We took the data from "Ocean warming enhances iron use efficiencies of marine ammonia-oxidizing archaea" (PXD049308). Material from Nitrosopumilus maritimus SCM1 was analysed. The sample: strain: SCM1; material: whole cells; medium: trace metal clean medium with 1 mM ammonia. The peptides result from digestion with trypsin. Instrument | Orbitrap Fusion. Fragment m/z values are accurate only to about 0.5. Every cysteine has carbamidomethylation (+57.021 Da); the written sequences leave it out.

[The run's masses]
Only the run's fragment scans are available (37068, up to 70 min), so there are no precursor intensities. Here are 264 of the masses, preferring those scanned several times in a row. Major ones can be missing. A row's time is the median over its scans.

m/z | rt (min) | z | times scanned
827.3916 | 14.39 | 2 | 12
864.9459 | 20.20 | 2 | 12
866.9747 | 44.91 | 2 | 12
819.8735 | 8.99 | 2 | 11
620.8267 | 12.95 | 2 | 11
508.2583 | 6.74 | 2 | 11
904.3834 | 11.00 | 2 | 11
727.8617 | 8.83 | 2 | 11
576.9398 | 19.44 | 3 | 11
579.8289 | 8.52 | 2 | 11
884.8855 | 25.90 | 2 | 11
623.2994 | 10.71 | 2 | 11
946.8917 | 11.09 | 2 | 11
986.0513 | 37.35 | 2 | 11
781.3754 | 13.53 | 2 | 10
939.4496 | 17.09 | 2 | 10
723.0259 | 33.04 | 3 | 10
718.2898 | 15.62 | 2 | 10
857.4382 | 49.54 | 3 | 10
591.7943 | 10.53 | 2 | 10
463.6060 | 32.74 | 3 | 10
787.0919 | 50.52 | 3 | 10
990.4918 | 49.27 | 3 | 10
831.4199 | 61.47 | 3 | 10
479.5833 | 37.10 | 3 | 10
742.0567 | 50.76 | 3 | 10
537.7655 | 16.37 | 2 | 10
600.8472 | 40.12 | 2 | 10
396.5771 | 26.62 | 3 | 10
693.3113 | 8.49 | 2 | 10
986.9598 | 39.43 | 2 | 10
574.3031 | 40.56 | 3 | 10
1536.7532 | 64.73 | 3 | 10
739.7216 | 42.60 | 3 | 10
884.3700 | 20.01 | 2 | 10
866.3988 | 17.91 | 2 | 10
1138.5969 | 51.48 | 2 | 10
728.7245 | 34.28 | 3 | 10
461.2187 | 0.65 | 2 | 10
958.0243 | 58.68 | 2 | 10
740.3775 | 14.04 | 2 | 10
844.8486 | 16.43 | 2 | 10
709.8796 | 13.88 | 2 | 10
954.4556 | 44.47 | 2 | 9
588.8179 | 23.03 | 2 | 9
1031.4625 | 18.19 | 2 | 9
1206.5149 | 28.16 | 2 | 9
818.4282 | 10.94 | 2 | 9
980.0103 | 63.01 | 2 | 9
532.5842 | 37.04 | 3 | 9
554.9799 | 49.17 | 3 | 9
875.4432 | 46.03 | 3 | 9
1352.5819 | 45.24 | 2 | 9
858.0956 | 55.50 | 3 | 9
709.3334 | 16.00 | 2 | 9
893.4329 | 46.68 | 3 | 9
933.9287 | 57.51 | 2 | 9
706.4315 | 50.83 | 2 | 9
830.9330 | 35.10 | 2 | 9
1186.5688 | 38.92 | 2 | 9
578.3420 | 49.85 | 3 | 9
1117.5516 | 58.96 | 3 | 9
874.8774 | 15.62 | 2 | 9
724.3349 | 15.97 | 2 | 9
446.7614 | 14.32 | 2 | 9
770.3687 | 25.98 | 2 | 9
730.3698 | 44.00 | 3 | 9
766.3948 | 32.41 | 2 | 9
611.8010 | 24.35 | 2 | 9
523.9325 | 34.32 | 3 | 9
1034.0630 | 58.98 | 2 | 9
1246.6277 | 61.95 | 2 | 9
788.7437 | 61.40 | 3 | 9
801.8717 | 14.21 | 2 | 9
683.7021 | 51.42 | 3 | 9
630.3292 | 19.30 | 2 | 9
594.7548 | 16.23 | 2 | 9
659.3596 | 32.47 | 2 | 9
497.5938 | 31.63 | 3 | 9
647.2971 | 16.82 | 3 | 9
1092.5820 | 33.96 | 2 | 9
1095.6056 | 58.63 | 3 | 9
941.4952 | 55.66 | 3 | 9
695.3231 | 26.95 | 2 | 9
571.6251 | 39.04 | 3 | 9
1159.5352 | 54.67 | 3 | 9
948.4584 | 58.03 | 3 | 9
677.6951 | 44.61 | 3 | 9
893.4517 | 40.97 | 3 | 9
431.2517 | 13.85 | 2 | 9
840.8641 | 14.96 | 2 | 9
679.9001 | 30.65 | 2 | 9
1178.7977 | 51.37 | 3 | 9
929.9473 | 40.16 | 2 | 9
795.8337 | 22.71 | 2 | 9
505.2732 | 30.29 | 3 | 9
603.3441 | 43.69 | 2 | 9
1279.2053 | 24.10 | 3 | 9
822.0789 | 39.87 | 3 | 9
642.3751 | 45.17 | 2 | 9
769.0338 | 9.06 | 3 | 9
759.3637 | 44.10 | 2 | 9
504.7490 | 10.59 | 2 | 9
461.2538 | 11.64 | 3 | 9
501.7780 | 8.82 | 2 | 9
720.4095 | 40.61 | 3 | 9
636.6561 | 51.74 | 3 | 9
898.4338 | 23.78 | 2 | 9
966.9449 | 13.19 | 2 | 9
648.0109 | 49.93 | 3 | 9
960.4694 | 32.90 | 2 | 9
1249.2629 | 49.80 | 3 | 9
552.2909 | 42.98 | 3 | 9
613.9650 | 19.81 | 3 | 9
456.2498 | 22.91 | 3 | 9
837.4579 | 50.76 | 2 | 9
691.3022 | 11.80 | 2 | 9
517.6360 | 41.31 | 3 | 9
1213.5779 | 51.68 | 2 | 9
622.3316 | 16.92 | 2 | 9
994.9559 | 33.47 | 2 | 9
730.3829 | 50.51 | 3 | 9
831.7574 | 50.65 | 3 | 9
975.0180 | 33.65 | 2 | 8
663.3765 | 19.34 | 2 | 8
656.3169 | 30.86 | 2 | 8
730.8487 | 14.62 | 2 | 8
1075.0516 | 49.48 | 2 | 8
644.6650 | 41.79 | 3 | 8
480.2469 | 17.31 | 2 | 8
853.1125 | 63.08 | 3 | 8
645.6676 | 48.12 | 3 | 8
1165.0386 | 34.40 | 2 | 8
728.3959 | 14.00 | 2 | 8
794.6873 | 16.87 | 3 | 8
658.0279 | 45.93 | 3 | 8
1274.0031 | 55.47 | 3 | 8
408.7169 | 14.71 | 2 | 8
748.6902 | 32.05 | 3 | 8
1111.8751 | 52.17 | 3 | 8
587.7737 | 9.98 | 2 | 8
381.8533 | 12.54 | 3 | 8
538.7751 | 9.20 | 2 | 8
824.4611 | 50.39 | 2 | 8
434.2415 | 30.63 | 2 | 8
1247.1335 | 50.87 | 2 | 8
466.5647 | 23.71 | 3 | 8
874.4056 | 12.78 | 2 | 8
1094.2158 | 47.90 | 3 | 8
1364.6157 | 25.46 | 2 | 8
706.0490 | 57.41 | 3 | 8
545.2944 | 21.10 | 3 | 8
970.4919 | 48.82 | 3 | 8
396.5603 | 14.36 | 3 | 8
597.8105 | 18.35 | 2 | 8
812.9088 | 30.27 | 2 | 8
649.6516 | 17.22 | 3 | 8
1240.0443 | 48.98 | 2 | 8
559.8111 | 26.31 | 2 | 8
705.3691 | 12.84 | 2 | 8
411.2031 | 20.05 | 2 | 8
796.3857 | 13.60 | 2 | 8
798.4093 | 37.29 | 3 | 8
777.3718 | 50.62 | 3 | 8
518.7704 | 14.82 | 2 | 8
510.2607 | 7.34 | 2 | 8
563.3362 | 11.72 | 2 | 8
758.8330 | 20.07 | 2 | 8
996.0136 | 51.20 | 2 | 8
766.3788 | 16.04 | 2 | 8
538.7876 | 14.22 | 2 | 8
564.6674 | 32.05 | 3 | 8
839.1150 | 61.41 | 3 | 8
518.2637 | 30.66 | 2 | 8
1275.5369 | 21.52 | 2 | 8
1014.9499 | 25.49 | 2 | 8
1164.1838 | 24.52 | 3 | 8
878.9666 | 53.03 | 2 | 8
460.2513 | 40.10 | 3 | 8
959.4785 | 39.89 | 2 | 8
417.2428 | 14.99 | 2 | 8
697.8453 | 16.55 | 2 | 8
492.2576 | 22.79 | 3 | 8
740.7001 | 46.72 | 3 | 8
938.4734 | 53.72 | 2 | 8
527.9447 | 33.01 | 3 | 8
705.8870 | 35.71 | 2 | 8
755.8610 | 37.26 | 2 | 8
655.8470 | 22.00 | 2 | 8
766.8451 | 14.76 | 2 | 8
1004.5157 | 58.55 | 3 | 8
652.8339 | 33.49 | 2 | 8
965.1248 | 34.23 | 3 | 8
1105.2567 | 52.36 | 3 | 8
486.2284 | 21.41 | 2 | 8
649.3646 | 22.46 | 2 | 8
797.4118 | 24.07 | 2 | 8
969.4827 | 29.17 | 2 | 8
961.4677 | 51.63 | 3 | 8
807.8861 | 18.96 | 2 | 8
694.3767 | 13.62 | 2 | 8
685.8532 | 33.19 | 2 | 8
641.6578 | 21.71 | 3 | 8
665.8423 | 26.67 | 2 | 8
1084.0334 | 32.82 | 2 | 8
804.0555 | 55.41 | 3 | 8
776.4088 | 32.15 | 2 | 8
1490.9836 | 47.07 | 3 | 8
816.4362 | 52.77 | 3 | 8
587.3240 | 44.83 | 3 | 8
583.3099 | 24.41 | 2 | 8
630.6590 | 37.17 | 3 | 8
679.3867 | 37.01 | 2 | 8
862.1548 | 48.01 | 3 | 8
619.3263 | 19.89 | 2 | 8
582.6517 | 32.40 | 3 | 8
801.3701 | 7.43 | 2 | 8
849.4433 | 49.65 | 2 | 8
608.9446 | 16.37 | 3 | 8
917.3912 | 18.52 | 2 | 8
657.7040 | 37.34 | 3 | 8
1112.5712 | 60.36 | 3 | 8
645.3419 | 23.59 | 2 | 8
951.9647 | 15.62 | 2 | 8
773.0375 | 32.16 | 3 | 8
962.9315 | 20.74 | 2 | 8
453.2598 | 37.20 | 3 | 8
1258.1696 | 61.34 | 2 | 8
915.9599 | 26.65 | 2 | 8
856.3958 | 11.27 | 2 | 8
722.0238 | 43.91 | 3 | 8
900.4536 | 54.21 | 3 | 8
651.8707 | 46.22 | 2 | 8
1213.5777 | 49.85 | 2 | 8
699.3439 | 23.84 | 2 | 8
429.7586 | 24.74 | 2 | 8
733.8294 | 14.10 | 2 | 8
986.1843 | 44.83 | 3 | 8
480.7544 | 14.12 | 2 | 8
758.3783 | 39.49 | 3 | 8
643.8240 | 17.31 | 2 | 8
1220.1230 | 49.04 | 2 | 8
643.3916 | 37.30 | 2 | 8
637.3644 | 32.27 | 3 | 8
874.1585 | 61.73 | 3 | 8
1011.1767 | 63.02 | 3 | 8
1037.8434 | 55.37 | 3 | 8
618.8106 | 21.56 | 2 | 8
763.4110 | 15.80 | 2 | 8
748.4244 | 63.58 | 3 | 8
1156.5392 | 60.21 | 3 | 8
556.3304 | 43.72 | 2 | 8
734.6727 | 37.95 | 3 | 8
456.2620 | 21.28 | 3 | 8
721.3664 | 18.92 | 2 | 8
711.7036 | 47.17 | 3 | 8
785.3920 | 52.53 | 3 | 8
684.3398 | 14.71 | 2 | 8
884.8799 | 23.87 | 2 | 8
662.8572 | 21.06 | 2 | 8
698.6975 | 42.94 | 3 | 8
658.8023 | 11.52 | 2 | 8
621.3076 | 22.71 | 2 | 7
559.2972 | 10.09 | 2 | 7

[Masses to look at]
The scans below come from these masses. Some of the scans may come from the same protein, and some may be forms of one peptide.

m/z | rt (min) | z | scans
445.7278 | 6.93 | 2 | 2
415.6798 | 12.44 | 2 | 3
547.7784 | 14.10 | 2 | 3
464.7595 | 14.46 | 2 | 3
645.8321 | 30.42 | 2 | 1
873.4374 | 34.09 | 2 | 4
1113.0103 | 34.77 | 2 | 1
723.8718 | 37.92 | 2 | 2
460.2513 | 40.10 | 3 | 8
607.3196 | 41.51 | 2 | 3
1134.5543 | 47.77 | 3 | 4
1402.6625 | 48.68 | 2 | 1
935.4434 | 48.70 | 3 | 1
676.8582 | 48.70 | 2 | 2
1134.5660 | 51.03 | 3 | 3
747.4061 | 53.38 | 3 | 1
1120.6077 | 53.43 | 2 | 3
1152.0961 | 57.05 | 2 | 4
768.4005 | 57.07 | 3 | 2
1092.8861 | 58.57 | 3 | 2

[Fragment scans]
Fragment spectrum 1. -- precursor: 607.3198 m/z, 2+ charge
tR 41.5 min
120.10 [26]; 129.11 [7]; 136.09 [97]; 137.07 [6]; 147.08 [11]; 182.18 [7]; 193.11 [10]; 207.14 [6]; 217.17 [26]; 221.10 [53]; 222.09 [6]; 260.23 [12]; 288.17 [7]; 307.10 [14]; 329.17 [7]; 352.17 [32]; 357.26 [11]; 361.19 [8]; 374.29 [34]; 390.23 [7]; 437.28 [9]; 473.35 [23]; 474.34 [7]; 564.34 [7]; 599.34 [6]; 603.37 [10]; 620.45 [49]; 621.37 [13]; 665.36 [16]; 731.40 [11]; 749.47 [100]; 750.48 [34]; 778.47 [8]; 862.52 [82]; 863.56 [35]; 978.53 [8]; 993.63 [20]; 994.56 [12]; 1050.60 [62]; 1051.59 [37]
ID: YGMLEFVNLK
ID confidence: 99%
Source protein: Aldehyde dehydrogenase (Nmar_1608, A9A626)
Peaks accounted for: [(120.10, "Imm-F"), (129.11, "y1-H2O"), (147.08, "y1"), (193.11, "a2"), (221.10, "b2"), (260.23, "y2"), (352.17, "b3"), (357.26, "y3-NH3"), (374.29, "y3"), (437.28, "a4"), (473.35, "y4"), (474.34, "y4 iso1"), (603.37, "y5-NH3"), (620.45, "y5"), (621.37, "y5 iso1"), (731.40, "y6-H2O"), (749.47, "y6"), (750.48, "y6 iso1"), (862.52, "y7"), (863.56, "y7 iso1"), (993.63, "y8"), (994.56, "y8 iso1"), (1050.60, "y9"), (1051.59, "y9 iso1")]

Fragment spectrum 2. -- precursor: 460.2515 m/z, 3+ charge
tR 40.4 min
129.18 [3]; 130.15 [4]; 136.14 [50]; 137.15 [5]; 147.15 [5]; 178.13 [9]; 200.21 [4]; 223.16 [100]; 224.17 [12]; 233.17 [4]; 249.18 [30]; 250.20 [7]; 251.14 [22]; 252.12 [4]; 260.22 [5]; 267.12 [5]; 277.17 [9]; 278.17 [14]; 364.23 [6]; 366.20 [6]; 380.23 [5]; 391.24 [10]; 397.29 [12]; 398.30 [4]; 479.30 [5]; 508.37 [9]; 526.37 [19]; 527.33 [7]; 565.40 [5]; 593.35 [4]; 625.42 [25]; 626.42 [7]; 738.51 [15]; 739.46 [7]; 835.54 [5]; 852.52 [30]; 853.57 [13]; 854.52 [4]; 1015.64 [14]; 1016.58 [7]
ID: SYIYNLVEHLK
ID confidence: 99%
Source protein: Aldehyde dehydrogenase (Nmar_1608, A9A626)
Peaks accounted for: [(129.18, "y1-H2O"), (130.15, "y1-NH3"), (136.14, "Imm-Y"), (147.15, "y1"), (223.16, "a2"), (233.17, "b2-H2O"), (251.14, "b2"), (260.22, "y2"), (364.23, "b3"), (380.23, "y3-NH3"), (397.29, "y3"), (398.30, "y3 iso1"), (508.37, "y8 2+ or y4-H2O"), (526.37, "y4"), (527.33, "b4"), (625.42, "y5"), (626.42, "y5 iso1"), (738.51, "y6"), (739.46, "y6 iso1"), (852.52, "y7"), (1015.64, "y8"), (1016.58, "y8 iso1")]

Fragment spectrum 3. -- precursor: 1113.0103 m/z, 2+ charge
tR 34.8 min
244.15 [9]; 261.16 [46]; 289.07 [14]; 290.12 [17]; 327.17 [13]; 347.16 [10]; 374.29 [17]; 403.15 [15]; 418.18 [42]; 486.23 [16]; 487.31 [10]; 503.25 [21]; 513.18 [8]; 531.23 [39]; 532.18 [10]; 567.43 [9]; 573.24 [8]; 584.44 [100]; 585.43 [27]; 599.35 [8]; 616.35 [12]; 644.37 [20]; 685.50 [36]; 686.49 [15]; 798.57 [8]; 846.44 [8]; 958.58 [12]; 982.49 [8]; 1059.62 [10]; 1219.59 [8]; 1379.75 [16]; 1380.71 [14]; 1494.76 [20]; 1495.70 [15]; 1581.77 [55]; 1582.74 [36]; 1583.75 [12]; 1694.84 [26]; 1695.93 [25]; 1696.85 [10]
ID: AGCEILSDCCTCLTPLINK
ID confidence: 99%
Source protein: Phosphomevalonate dehydratase large subunit (Nmar_0053, A9A544)
Peaks accounted for: [(244.15, "y2-NH3"), (261.16, "y2 or a3"), (289.07, "b3"), (374.29, "y3"), (418.18, "b4"), (503.25, "a5"), (513.18, "b5-H2O"), (531.23, "b5"), (532.18, "b5 iso1"), (567.43, "y5-NH3"), (584.44, "y5"), (585.43, "y5 iso1"), (616.35, "a6"), (644.37, "b6"), (685.50, "y6"), (686.49, "y6 iso1"), (798.57, "y7"), (846.44, "b8"), (958.58, "y8"), (1059.62, "y9"), (1219.59, "y10"), (1379.75, "y11"), (1380.71, "y11 iso1"), (1494.76, "y12"), (1495.70, "y12 iso1"), (1581.77, "y13"), (1582.74, "y13 iso1"), (1694.84, "y14"), (1695.93, "y14 iso1")]

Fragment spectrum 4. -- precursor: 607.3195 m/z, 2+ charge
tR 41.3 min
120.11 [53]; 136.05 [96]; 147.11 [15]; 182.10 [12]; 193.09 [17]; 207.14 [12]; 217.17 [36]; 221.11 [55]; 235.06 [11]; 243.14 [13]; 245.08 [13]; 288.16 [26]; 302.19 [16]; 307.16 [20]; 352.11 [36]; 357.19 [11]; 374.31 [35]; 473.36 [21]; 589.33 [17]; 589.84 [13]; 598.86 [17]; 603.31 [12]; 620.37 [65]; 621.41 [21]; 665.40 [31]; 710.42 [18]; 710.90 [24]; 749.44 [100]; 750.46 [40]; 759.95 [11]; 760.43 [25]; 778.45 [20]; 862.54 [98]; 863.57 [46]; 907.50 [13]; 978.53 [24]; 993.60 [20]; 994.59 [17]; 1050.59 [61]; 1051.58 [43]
Same precursor as scan 1 and at about the same time. The peaks in common include that scan's y1, y3, y4, y5, y6, y7, y8 and y9.
ID: YGMLEFVNLK
ID confidence: 99%
Source protein: Aldehyde dehydrogenase (Nmar_1608, A9A626)
Peaks accounted for: [(120.11, "Imm-F"), (147.11, "y1"), (193.09, "a2"), (221.11, "b2"), (243.14, "y2-NH3"), (352.11, "b3"), (357.19, "y3-NH3"), (374.31, "y3"), (473.36, "y4"), (603.31, "y5-NH3"), (620.37, "y5"), (621.41, "y5 iso1"), (749.44, "y6"), (750.46, "y6 iso1"), (862.54, "y7"), (863.57, "y7 iso1"), (993.60, "y8"), (1050.59, "y9"), (1051.58, "y9 iso1")]

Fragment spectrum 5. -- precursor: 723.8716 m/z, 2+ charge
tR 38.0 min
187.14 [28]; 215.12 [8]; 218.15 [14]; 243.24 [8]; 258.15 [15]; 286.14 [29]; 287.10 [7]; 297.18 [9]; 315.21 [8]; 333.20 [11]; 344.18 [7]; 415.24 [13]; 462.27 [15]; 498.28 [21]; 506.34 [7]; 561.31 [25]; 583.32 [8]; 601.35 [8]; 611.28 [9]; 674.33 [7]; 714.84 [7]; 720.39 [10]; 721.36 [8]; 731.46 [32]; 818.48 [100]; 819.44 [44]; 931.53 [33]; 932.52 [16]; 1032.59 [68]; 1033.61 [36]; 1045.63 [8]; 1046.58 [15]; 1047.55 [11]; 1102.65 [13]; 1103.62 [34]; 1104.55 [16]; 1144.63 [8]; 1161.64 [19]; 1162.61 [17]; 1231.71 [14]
ID: DGLETISGIVEDAK
ID confidence: 99%
Source protein: Aldehyde dehydrogenase (Nmar_1608, A9A626)
Peaks accounted for: [(218.15, "y2"), (258.15, "a3"), (286.14, "b3"), (315.21, "y3-H2O"), (333.20, "y3"), (415.24, "b4"), (462.27, "y4"), (498.28, "b5-H2O"), (561.31, "y5"), (601.35, "a6"), (611.28, "b6-H2O"), (674.33, "y6"), (714.84, "parent-H2O 2+"), (731.46, "y7"), (818.48, "y8"), (819.44, "y8 iso1"), (931.53, "y9"), (932.52, "y9 iso1"), (1032.59, "y10"), (1033.61, "y10 iso1"), (1144.63, "y11-NH3"), (1161.64, "y11"), (1162.61, "y11 iso1")]

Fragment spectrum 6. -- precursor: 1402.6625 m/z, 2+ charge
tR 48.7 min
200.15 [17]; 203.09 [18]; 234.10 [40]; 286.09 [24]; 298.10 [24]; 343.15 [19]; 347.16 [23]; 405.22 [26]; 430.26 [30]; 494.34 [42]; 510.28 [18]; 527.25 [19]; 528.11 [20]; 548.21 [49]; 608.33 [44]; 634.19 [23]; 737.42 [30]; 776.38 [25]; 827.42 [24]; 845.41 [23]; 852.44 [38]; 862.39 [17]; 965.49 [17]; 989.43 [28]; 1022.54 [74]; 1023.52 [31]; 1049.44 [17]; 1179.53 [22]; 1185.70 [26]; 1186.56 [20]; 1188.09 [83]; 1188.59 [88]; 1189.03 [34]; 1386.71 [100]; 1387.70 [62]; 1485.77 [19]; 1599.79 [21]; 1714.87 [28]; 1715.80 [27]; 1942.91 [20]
ID: TTLNPMGFDIDNVSNYGLDENFISK
ID confidence: 99%
Source protein: Phosphomevalonate dehydratase large subunit (Nmar_0053, A9A544)
Peaks accounted for: [(203.09, "b2"), (234.10, "y2"), (298.10, "b3-H2O"), (347.16, "y3"), (430.26, "b4"), (494.34, "y4"), (510.28, "b5-NH3"), (527.25, "b5"), (608.33, "y5"), (737.42, "y6"), (845.41, "b8-NH3"), (852.44, "y7"), (862.39, "b8"), (965.49, "y8"), (1022.54, "y9"), (1023.52, "y9 iso1"), (1185.70, "y10"), (1186.56, "y10 iso1"), (1188.09, "y21 2+"), (1386.71, "y12"), (1387.70, "y12 iso1"), (1485.77, "y13"), (1599.79, "y14"), (1714.87, "y15"), (1715.80, "y15 iso1"), (1942.91, "y17")]

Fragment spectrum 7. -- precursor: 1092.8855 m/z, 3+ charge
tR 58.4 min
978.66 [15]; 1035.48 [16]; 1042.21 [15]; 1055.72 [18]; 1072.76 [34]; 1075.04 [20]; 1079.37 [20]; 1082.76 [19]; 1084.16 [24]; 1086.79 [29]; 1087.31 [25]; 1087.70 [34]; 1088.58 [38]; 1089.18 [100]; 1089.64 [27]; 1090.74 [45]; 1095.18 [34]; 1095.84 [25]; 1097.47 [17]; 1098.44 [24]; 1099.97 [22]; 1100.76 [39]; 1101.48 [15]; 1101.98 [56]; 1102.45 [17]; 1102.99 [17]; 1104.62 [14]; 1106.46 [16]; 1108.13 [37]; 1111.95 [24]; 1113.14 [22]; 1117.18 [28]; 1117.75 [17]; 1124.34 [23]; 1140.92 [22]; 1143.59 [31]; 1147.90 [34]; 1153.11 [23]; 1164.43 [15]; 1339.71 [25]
ID: LVPIEWTHLSGVNYNTIGDAGEEFLSSISK
ID confidence: 60%
Source protein: Phosphomevalonate dehydratase large subunit (Nmar_0053, A9A544), if the peptide is right
Peaks accounted for: [(1055.72, "b19 2+"), (1339.71, "y13")]

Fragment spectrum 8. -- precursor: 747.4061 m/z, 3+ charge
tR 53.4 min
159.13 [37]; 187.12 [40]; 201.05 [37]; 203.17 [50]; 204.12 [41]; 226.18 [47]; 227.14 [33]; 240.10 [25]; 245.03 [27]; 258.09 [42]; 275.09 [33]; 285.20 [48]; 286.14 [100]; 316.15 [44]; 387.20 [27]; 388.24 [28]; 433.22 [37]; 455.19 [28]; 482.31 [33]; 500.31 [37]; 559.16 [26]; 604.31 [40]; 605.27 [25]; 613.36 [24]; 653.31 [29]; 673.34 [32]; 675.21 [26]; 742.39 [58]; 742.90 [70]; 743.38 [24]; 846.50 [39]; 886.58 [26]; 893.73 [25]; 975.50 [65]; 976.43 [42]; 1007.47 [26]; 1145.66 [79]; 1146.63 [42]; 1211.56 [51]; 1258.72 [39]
ID: GDIITLGSPQLGLEEISELAGK
ID confidence: 99%
Source protein: Phosphomevalonate dehydratase large subunit (Nmar_0053, A9A544)
Peaks accounted for: [(187.12, "y2-NH3"), (204.12, "y2"), (258.09, "a3"), (275.09, "y3"), (286.14, "b3"), (388.24, "y4"), (482.31, "b5-H2O"), (500.31, "b5"), (604.31, "y6"), (613.36, "b6"), (653.31, "b7-NH3"), (742.90, "y14 2+"), (846.50, "y8"), (975.50, "y9"), (976.43, "y9 iso1"), (1145.66, "y11"), (1146.63, "y11 iso1"), (1258.72, "y12")]

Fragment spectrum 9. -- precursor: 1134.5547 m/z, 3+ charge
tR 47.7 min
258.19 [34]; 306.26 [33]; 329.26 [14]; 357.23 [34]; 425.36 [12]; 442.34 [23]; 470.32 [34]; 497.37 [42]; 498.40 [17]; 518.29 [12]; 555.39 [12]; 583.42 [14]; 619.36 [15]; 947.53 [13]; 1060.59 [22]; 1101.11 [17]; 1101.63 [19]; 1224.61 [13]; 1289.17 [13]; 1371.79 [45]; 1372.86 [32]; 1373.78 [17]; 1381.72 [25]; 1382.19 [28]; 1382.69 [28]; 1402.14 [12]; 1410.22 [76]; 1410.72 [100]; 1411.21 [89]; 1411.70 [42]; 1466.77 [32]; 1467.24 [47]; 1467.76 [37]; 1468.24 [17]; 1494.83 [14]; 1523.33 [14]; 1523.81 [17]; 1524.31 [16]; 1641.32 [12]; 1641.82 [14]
ID: GAEVLLGGEEMDGNGYFYKPTILTNITPDMR
ID confidence: 90%
Source protein: Aldehyde dehydrogenase (Nmar_1608, A9A626)
Peaks accounted for: [(258.19, "b3"), (306.26, "y2"), (329.26, "a4"), (357.23, "b4"), (442.34, "a5"), (470.32, "b5"), (518.29, "y4"), (555.39, "a6"), (583.42, "b6"), (619.36, "y5"), (947.53, "y8"), (1060.59, "y9"), (1101.11, "y19 2+"), (1371.79, "y12"), (1372.86, "y12 iso1"), (1381.72, "y24 2+"), (1410.22, "y25 2+"), (1466.77, "y26 2+"), (1523.33, "y27 2+")]

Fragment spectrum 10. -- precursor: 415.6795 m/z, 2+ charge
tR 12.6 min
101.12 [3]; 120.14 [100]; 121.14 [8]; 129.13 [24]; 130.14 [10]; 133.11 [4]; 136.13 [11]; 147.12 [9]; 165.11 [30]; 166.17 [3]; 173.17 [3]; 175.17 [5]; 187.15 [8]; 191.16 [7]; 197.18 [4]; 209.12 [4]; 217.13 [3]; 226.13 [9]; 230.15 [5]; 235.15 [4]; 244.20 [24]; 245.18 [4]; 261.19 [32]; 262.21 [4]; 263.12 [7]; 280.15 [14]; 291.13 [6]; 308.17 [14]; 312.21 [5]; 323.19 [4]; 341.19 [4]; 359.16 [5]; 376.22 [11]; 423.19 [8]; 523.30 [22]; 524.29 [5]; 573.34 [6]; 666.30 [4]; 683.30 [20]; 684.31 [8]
ID: not identified

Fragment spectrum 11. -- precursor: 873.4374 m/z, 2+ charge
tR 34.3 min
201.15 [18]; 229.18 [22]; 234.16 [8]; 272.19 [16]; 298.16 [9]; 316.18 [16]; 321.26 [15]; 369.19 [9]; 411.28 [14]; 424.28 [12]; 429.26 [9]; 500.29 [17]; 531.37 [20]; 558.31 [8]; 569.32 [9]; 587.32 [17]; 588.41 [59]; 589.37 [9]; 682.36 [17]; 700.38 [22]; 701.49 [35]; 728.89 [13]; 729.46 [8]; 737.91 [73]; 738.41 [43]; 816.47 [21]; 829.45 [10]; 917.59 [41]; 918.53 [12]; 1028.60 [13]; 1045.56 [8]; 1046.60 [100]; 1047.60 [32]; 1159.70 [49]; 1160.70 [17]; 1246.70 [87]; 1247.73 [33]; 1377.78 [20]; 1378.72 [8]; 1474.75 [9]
ID: VGDPMSIETDIGPLSSK
ID confidence: 99%
Source protein: Aldehyde dehydrogenase (Nmar_1608, A9A626)
Peaks accounted for: [(234.16, "y2"), (272.19, "b3"), (321.26, "y3"), (369.19, "b4"), (500.29, "b5"), (531.37, "y5"), (569.32, "b6-H2O"), (587.32, "b6"), (588.41, "y6"), (589.37, "y6 iso1"), (682.36, "b7-H2O"), (700.38, "b7"), (701.49, "y7"), (728.89, "y14-H2O 2+"), (737.91, "y14 2+"), (816.47, "y8"), (829.45, "b8"), (917.59, "y9"), (918.53, "y9 iso1"), (1028.60, "y10-H2O"), (1045.56, "b10"), (1046.60, "y10"), (1047.60, "y10 iso1"), (1159.70, "y11"), (1160.70, "y11 iso1"), (1246.70, "y12"), (1247.73, "y12 iso1"), (1377.78, "y13"), (1378.72, "y13 iso1"), (1474.75, "y14")]

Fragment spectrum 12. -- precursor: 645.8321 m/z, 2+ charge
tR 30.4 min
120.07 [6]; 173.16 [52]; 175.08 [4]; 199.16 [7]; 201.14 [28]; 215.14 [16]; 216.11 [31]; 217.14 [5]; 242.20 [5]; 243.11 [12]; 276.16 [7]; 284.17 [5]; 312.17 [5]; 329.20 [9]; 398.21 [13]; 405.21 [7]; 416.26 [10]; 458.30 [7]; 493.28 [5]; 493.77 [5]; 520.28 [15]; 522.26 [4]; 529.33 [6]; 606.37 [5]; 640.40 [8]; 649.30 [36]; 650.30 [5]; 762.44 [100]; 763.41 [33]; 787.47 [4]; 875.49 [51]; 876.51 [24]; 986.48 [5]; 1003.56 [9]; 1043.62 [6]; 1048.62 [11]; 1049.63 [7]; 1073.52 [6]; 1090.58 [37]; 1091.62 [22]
ID: SLSQIIEDETR
ID confidence: 99%
Source protein: Phosphomevalonate dehydratase large subunit (Nmar_0053, A9A544)
Peaks accounted for: [(173.16, "a2"), (175.08, "y1"), (201.14, "b2"), (276.16, "y2"), (398.21, "b4-H2O"), (405.21, "y3"), (416.26, "b4"), (493.28, "y8-H2O 2+"), (520.28, "y4"), (529.33, "b5"), (649.30, "y5"), (650.30, "y5 iso1"), (762.44, "y6"), (763.41, "y6 iso1"), (875.49, "y7"), (876.51, "y7 iso1"), (986.48, "y8-NH3"), (1003.56, "y8"), (1073.52, "y9-NH3"), (1090.58, "y9"), (1091.62, "y9 iso1")]

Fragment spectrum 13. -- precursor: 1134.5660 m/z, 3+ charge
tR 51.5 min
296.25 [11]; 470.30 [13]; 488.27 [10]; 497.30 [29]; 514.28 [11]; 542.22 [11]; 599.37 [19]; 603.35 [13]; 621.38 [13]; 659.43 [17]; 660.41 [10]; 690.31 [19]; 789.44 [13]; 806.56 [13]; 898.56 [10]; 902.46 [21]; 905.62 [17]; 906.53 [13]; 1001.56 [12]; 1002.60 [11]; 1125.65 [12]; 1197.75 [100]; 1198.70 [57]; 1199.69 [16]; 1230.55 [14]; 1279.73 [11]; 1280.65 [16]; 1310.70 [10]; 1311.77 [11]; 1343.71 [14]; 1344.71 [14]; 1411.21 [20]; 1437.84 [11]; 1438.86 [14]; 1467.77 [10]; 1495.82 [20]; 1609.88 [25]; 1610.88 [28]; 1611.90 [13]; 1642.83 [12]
ID: TTLNPMGFDIDNVSNYGLDENFISKQLSIR
ID confidence: 40%
Source protein: Phosphomevalonate dehydratase large subunit (Nmar_0053, A9A544), if the peptide is right
Peaks accounted for: [(470.30, "y4-H2O"), (488.27, "y4"), (599.37, "y5-NH3"), (603.35, "y10 2+ or b11 2+")]

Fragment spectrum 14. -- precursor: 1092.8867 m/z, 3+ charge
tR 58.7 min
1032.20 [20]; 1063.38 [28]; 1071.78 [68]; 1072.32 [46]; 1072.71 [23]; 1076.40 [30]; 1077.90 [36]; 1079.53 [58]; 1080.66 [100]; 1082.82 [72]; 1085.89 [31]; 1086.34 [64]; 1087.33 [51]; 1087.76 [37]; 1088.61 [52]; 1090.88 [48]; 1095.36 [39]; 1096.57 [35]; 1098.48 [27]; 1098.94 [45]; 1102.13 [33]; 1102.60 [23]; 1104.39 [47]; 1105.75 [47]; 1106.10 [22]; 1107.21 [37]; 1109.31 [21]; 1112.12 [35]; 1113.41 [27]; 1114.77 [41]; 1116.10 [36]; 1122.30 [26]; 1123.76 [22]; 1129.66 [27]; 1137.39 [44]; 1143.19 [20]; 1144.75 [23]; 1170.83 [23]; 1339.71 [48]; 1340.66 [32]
ID: LVPIEWTHLSGVNYNTIGDAGEEFLSSISK
ID confidence: 60%
Source protein: Phosphomevalonate dehydratase large subunit (Nmar_0053, A9A544), if the peptide is right
Peaks accounted for: [(1339.71, "y13"), (1340.66, "y13 iso1")]

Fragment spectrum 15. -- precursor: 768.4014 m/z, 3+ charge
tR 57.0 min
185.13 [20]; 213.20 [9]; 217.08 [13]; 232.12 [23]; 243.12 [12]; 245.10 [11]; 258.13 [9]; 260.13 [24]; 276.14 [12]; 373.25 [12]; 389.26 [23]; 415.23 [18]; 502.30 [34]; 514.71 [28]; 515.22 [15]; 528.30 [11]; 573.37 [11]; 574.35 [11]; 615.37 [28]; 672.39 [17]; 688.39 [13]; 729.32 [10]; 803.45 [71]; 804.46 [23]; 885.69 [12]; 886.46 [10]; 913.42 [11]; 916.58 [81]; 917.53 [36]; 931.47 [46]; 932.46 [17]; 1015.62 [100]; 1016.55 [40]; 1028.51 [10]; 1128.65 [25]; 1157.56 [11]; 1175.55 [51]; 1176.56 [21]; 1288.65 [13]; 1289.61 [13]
ID: CVLELGGSDPFIVLDDAIIEK
ID confidence: 99%
Source protein: Aldehyde dehydrogenase (Nmar_1608, A9A626)
Peaks accounted for: [(232.12, "a2"), (258.13, "y2-H2O"), (260.13, "b2"), (276.14, "y2"), (373.25, "b3"), (389.26, "y3"), (502.30, "b4 or y4"), (514.71, "b10 2+"), (573.37, "y5"), (615.37, "b5"), (672.39, "b6"), (688.39, "y6"), (729.32, "b7"), (803.45, "y7"), (804.46, "y7 iso1"), (913.42, "b9-H2O"), (916.58, "y8"), (917.53, "y8 iso1"), (931.47, "b9"), (932.46, "b9 iso1"), (1015.62, "y9"), (1016.55, "y9 iso1"), (1028.51, "b10"), (1128.65, "y10"), (1157.56, "b11-H2O"), (1175.55, "b11"), (1176.56, "b11 iso1"), (1288.65, "b12")]

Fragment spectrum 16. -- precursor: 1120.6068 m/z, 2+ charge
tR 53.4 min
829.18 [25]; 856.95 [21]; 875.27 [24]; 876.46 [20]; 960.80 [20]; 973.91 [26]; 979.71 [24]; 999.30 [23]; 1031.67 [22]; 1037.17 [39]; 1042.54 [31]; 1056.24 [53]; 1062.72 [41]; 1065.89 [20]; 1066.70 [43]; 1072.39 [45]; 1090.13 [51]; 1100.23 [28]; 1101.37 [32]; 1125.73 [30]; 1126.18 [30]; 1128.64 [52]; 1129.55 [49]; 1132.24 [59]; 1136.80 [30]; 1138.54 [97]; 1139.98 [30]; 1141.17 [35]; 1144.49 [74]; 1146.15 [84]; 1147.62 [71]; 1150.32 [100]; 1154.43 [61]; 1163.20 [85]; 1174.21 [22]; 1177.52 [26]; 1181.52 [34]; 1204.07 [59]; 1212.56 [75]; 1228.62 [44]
ID: GDIITLGSPQLGLEEISELAGK
ID confidence: 60%
Source protein: Phosphomevalonate dehydratase large subunit (Nmar_0053, A9A544), if the peptide is right
Peaks accounted for: nothing assigned

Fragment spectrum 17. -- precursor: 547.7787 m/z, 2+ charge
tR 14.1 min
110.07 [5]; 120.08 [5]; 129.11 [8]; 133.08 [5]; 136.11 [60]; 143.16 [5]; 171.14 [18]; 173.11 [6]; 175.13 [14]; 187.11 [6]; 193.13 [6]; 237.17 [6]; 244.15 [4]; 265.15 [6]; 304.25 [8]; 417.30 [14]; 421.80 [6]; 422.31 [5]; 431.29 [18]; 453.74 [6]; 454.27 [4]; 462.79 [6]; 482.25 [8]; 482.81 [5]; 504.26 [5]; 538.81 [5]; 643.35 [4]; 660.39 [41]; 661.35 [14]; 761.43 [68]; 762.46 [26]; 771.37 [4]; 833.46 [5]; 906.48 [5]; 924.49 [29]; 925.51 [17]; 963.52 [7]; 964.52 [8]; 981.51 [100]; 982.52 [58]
ID: IGYTNELER
ID confidence: 99%
Source protein: Phosphomevalonate dehydratase large subunit (Nmar_0053, A9A544)
Peaks accounted for: [(136.11, "Imm-Y"), (143.16, "a2"), (171.14, "b2"), (175.13, "y1"), (304.25, "y2"), (417.30, "y3"), (453.74, "y7-H2O 2+"), (462.79, "y7 2+"), (482.25, "y8-H2O 2+"), (538.81, "parent-H2O 2+"), (643.35, "y5-NH3"), (660.39, "y5"), (761.43, "y6"), (762.46, "y6 iso1"), (906.48, "y7-H2O"), (924.49, "y7"), (925.51, "y7 iso1"), (963.52, "y8-H2O"), (964.52, "y8-NH3"), (981.51, "y8"), (982.52, "y8 iso1")]

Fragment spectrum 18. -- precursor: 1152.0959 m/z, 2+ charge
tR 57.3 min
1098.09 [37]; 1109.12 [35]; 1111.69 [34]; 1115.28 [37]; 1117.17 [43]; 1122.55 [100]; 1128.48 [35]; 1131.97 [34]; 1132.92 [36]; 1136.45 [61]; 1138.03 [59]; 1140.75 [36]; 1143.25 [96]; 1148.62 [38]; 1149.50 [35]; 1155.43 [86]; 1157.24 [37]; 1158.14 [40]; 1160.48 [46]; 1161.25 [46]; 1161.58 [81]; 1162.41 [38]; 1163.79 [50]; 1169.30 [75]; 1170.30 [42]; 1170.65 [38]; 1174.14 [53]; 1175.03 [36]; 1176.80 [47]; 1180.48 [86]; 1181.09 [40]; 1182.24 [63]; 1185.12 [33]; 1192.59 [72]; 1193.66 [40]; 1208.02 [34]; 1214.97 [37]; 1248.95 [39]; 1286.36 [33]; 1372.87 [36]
ID: CVLELGGSDPFIVLDDAIIEK
ID confidence: 60%
Source protein: Aldehyde dehydrogenase (Nmar_1608, A9A626), if the peptide is right
Peaks accounted for: [(1128.48, "y10"), (1143.25, "parent-H2O 2+"), (1372.87, "y12")]

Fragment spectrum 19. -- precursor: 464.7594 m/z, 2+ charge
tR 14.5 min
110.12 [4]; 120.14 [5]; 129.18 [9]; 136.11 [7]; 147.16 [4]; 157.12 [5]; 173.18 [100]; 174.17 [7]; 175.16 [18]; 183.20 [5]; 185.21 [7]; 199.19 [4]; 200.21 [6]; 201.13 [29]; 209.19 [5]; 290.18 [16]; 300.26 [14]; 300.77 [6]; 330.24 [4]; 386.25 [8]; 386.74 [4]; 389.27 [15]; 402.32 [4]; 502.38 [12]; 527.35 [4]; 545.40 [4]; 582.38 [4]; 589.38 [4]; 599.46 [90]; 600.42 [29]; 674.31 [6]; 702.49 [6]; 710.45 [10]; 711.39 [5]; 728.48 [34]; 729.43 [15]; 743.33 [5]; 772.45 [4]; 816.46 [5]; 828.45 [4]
ID: SIEPLVDR
ID confidence: 99%
Source protein: Uncharacterized protein (Nmar_0377, A9A574)
Peaks accounted for: [(157.12, "y1-H2O"), (173.18, "a2"), (175.16, "y1"), (183.20, "b2-H2O"), (201.13, "b2"), (290.18, "y2"), (300.26, "y5 2+"), (330.24, "b3"), (389.27, "y3"), (502.38, "y4"), (582.38, "y5-NH3"), (599.46, "y5"), (600.42, "y5 iso1"), (710.45, "y6-H2O"), (728.48, "y6"), (729.43, "y6 iso1")]

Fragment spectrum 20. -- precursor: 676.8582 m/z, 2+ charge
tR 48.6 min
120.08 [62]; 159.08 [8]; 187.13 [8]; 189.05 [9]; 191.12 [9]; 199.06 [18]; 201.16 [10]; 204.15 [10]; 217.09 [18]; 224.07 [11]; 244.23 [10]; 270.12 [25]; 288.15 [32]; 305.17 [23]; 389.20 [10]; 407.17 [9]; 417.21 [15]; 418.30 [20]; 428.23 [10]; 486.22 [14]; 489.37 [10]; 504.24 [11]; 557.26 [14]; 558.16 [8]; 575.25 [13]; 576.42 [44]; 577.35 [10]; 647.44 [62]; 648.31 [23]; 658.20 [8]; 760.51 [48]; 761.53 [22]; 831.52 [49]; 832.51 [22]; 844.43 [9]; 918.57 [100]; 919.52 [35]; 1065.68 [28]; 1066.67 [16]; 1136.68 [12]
ID: ESAFSALASALTGK
ID confidence: 99%
Source protein: Phosphomevalonate dehydratase large subunit (Nmar_0053, A9A544)
Peaks accounted for: [(120.08, "Imm-F"), (187.13, "y2-NH3"), (189.05, "a2"), (199.06, "b2-H2O"), (204.15, "y2"), (217.09, "b2"), (270.12, "b3-H2O"), (288.15, "b3"), (305.17, "y3"), (407.17, "a4"), (417.21, "b4-H2O"), (418.30, "y4"), (489.37, "y5"), (504.24, "b5-H2O"), (575.25, "b6-H2O"), (576.42, "y6"), (577.35, "y6 iso1"), (647.44, "y7"), (648.31, "y7 iso1"), (760.51, "y8"), (761.53, "y8 iso1"), (831.52, "y9"), (832.51, "y9 iso1"), (918.57, "y10"), (919.52, "y10 iso1"), (1065.68, "y11"), (1066.67, "y11 iso1"), (1136.68, "y12")]

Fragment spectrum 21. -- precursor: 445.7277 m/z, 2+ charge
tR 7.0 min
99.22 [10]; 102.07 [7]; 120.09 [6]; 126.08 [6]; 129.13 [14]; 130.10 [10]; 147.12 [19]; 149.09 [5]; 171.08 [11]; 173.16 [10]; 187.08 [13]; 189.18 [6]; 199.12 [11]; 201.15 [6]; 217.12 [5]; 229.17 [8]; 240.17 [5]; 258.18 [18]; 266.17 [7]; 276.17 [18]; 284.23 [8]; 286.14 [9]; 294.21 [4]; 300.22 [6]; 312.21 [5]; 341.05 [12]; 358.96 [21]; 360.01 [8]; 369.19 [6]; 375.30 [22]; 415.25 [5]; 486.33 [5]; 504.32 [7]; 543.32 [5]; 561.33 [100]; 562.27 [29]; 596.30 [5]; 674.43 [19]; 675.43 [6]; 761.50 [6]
ID: ESIGEVEK
ID confidence: 99%
Source protein: Aldehyde dehydrogenase (Nmar_1608, A9A626)
Peaks accounted for: [(102.07, "a1"), (129.13, "y1-H2O"), (147.12, "y1"), (189.18, "a2"), (199.12, "b2-H2O"), (217.12, "b2"), (258.18, "y2-H2O"), (276.17, "y2"), (312.21, "b3-H2O"), (369.19, "b4-H2O"), (375.30, "y3"), (486.33, "y4-H2O"), (504.32, "y4"), (543.32, "y5-H2O"), (561.33, "y5"), (562.27, "y5 iso1"), (674.43, "y6"), (675.43, "y6 iso1"), (761.50, "y7")]

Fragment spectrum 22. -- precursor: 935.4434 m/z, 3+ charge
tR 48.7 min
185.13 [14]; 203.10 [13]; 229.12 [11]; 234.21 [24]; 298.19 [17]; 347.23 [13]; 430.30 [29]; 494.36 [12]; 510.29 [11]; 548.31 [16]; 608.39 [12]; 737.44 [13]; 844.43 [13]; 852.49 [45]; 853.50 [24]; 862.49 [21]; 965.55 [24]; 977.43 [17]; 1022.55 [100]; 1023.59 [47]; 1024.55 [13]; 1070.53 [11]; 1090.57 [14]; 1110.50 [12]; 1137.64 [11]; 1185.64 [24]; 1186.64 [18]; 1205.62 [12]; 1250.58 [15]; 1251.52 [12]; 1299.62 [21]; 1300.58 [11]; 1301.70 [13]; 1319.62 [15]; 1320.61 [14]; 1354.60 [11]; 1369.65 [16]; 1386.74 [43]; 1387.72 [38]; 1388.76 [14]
Same neutral mass as scan 6, at another charge and at about the same time. Shared peaks include that scan's y4, y5, y6, y7, y8, y9, y10 and y12.
ID: TTLNPMGFDIDNVSNYGLDENFISK
ID confidence: 99%
Source protein: Phosphomevalonate dehydratase large subunit (Nmar_0053, A9A544)
Peaks accounted for: [(185.13, "b2-H2O"), (203.10, "b2"), (234.21, "y2"), (298.19, "b3-H2O"), (347.23, "y3"), (430.30, "b4"), (494.36, "y4"), (510.29, "b5-NH3"), (608.39, "y5"), (737.44, "y6"), (844.43, "b8-H2O"), (852.49, "y7"), (853.50, "y7 iso1"), (862.49, "b8"), (965.55, "y8"), (977.43, "b9"), (1022.55, "y9"), (1023.59, "y9 iso1"), (1090.57, "b10"), (1185.64, "y10"), (1186.64, "y10 iso1"), (1205.62, "b11"), (1299.62, "y11"), (1300.58, "y11 iso1"), (1301.70, "y23 2+"), (1319.62, "b12"), (1320.61, "b12 iso1"), (1369.65, "y12-NH3"), (1386.74, "y12"), (1387.72, "y12 iso1")]

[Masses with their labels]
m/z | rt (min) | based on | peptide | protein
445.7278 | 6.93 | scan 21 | ESIGEVEK | Aldehyde dehydrogenase (A9A626)
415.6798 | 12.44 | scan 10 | not assigned | -
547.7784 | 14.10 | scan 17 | IGYTNELER | Phosphomevalonate dehydratase large subunit (A9A544)
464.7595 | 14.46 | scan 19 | SIEPLVDR | Uncharacterized protein (A9A574)
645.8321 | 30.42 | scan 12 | SLSQIIEDETR | Phosphomevalonate dehydratase large subunit (A9A544)
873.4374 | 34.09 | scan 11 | VGDPMSIETDIGPLSSK | Aldehyde dehydrogenase (A9A626)
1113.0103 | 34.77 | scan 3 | AGCEILSDCCTCLTPLINK | Phosphomevalonate dehydratase large subunit (A9A544)
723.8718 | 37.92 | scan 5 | DGLETISGIVEDAK | Aldehyde dehydrogenase (A9A626)
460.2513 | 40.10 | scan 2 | SYIYNLVEHLK | Aldehyde dehydrogenase (A9A626)
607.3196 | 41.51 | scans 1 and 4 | YGMLEFVNLK | Aldehyde dehydrogenase (A9A626)
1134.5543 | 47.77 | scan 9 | GAEVLLGGEEMDGNGYFYKPTILTNITPDMR | Aldehyde dehydrogenase (A9A626)
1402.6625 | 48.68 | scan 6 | TTLNPMGFDIDNVSNYGLDENFISK | Phosphomevalonate dehydratase large subunit (A9A544)
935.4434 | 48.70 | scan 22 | TTLNPMGFDIDNVSNYGLDENFISK | Phosphomevalonate dehydratase large subunit (A9A544)
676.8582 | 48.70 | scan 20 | ESAFSALASALTGK | Phosphomevalonate dehydratase large subunit (A9A544)
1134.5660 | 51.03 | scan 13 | TTLNPMGFDIDNVSNYGLDENFISKQLSIR (only a guess) | Phosphomevalonate dehydratase large subunit (A9A544), if the peptide is right
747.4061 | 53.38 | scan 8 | GDIITLGSPQLGLEEISELAGK | Phosphomevalonate dehydratase large subunit (A9A544)
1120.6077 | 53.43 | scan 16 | GDIITLGSPQLGLEEISELAGK (uncertain) | Phosphomevalonate dehydratase large subunit (A9A544), if the peptide is right
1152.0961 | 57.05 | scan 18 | CVLELGGSDPFIVLDDAIIEK (uncertain) | Aldehyde dehydrogenase (A9A626), if the peptide is right
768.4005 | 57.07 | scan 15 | CVLELGGSDPFIVLDDAIIEK | Aldehyde dehydrogenase (A9A626)
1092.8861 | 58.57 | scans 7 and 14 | LVPIEWTHLSGVNYNTIGDAGEEFLSSISK (uncertain) | Phosphomevalonate dehydratase large subunit (A9A544), if the peptide is right

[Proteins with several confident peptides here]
- Scans 1, 2, 4, 5, 9, 11, 15 and 21: 7 peptides of Aldehyde dehydrogenase (Nmar_1608, A9A626). These scans cover residues 29-39, 59-66, 204-224, 270-300, 303-333 and 419-428 of its 443 residues. Scan 18 may belong here too.
- Scans 3, 6, 8, 12, 17, 20 and 22: 6 peptides of Phosphomevalonate dehydratase large subunit (Nmar_0053, A9A544). These scans cover residues 75-99, 155-168, 272-293, 318-345 and 374-384 of its 384 residues. Scans 7, 13, 14 and 16 may belong here too.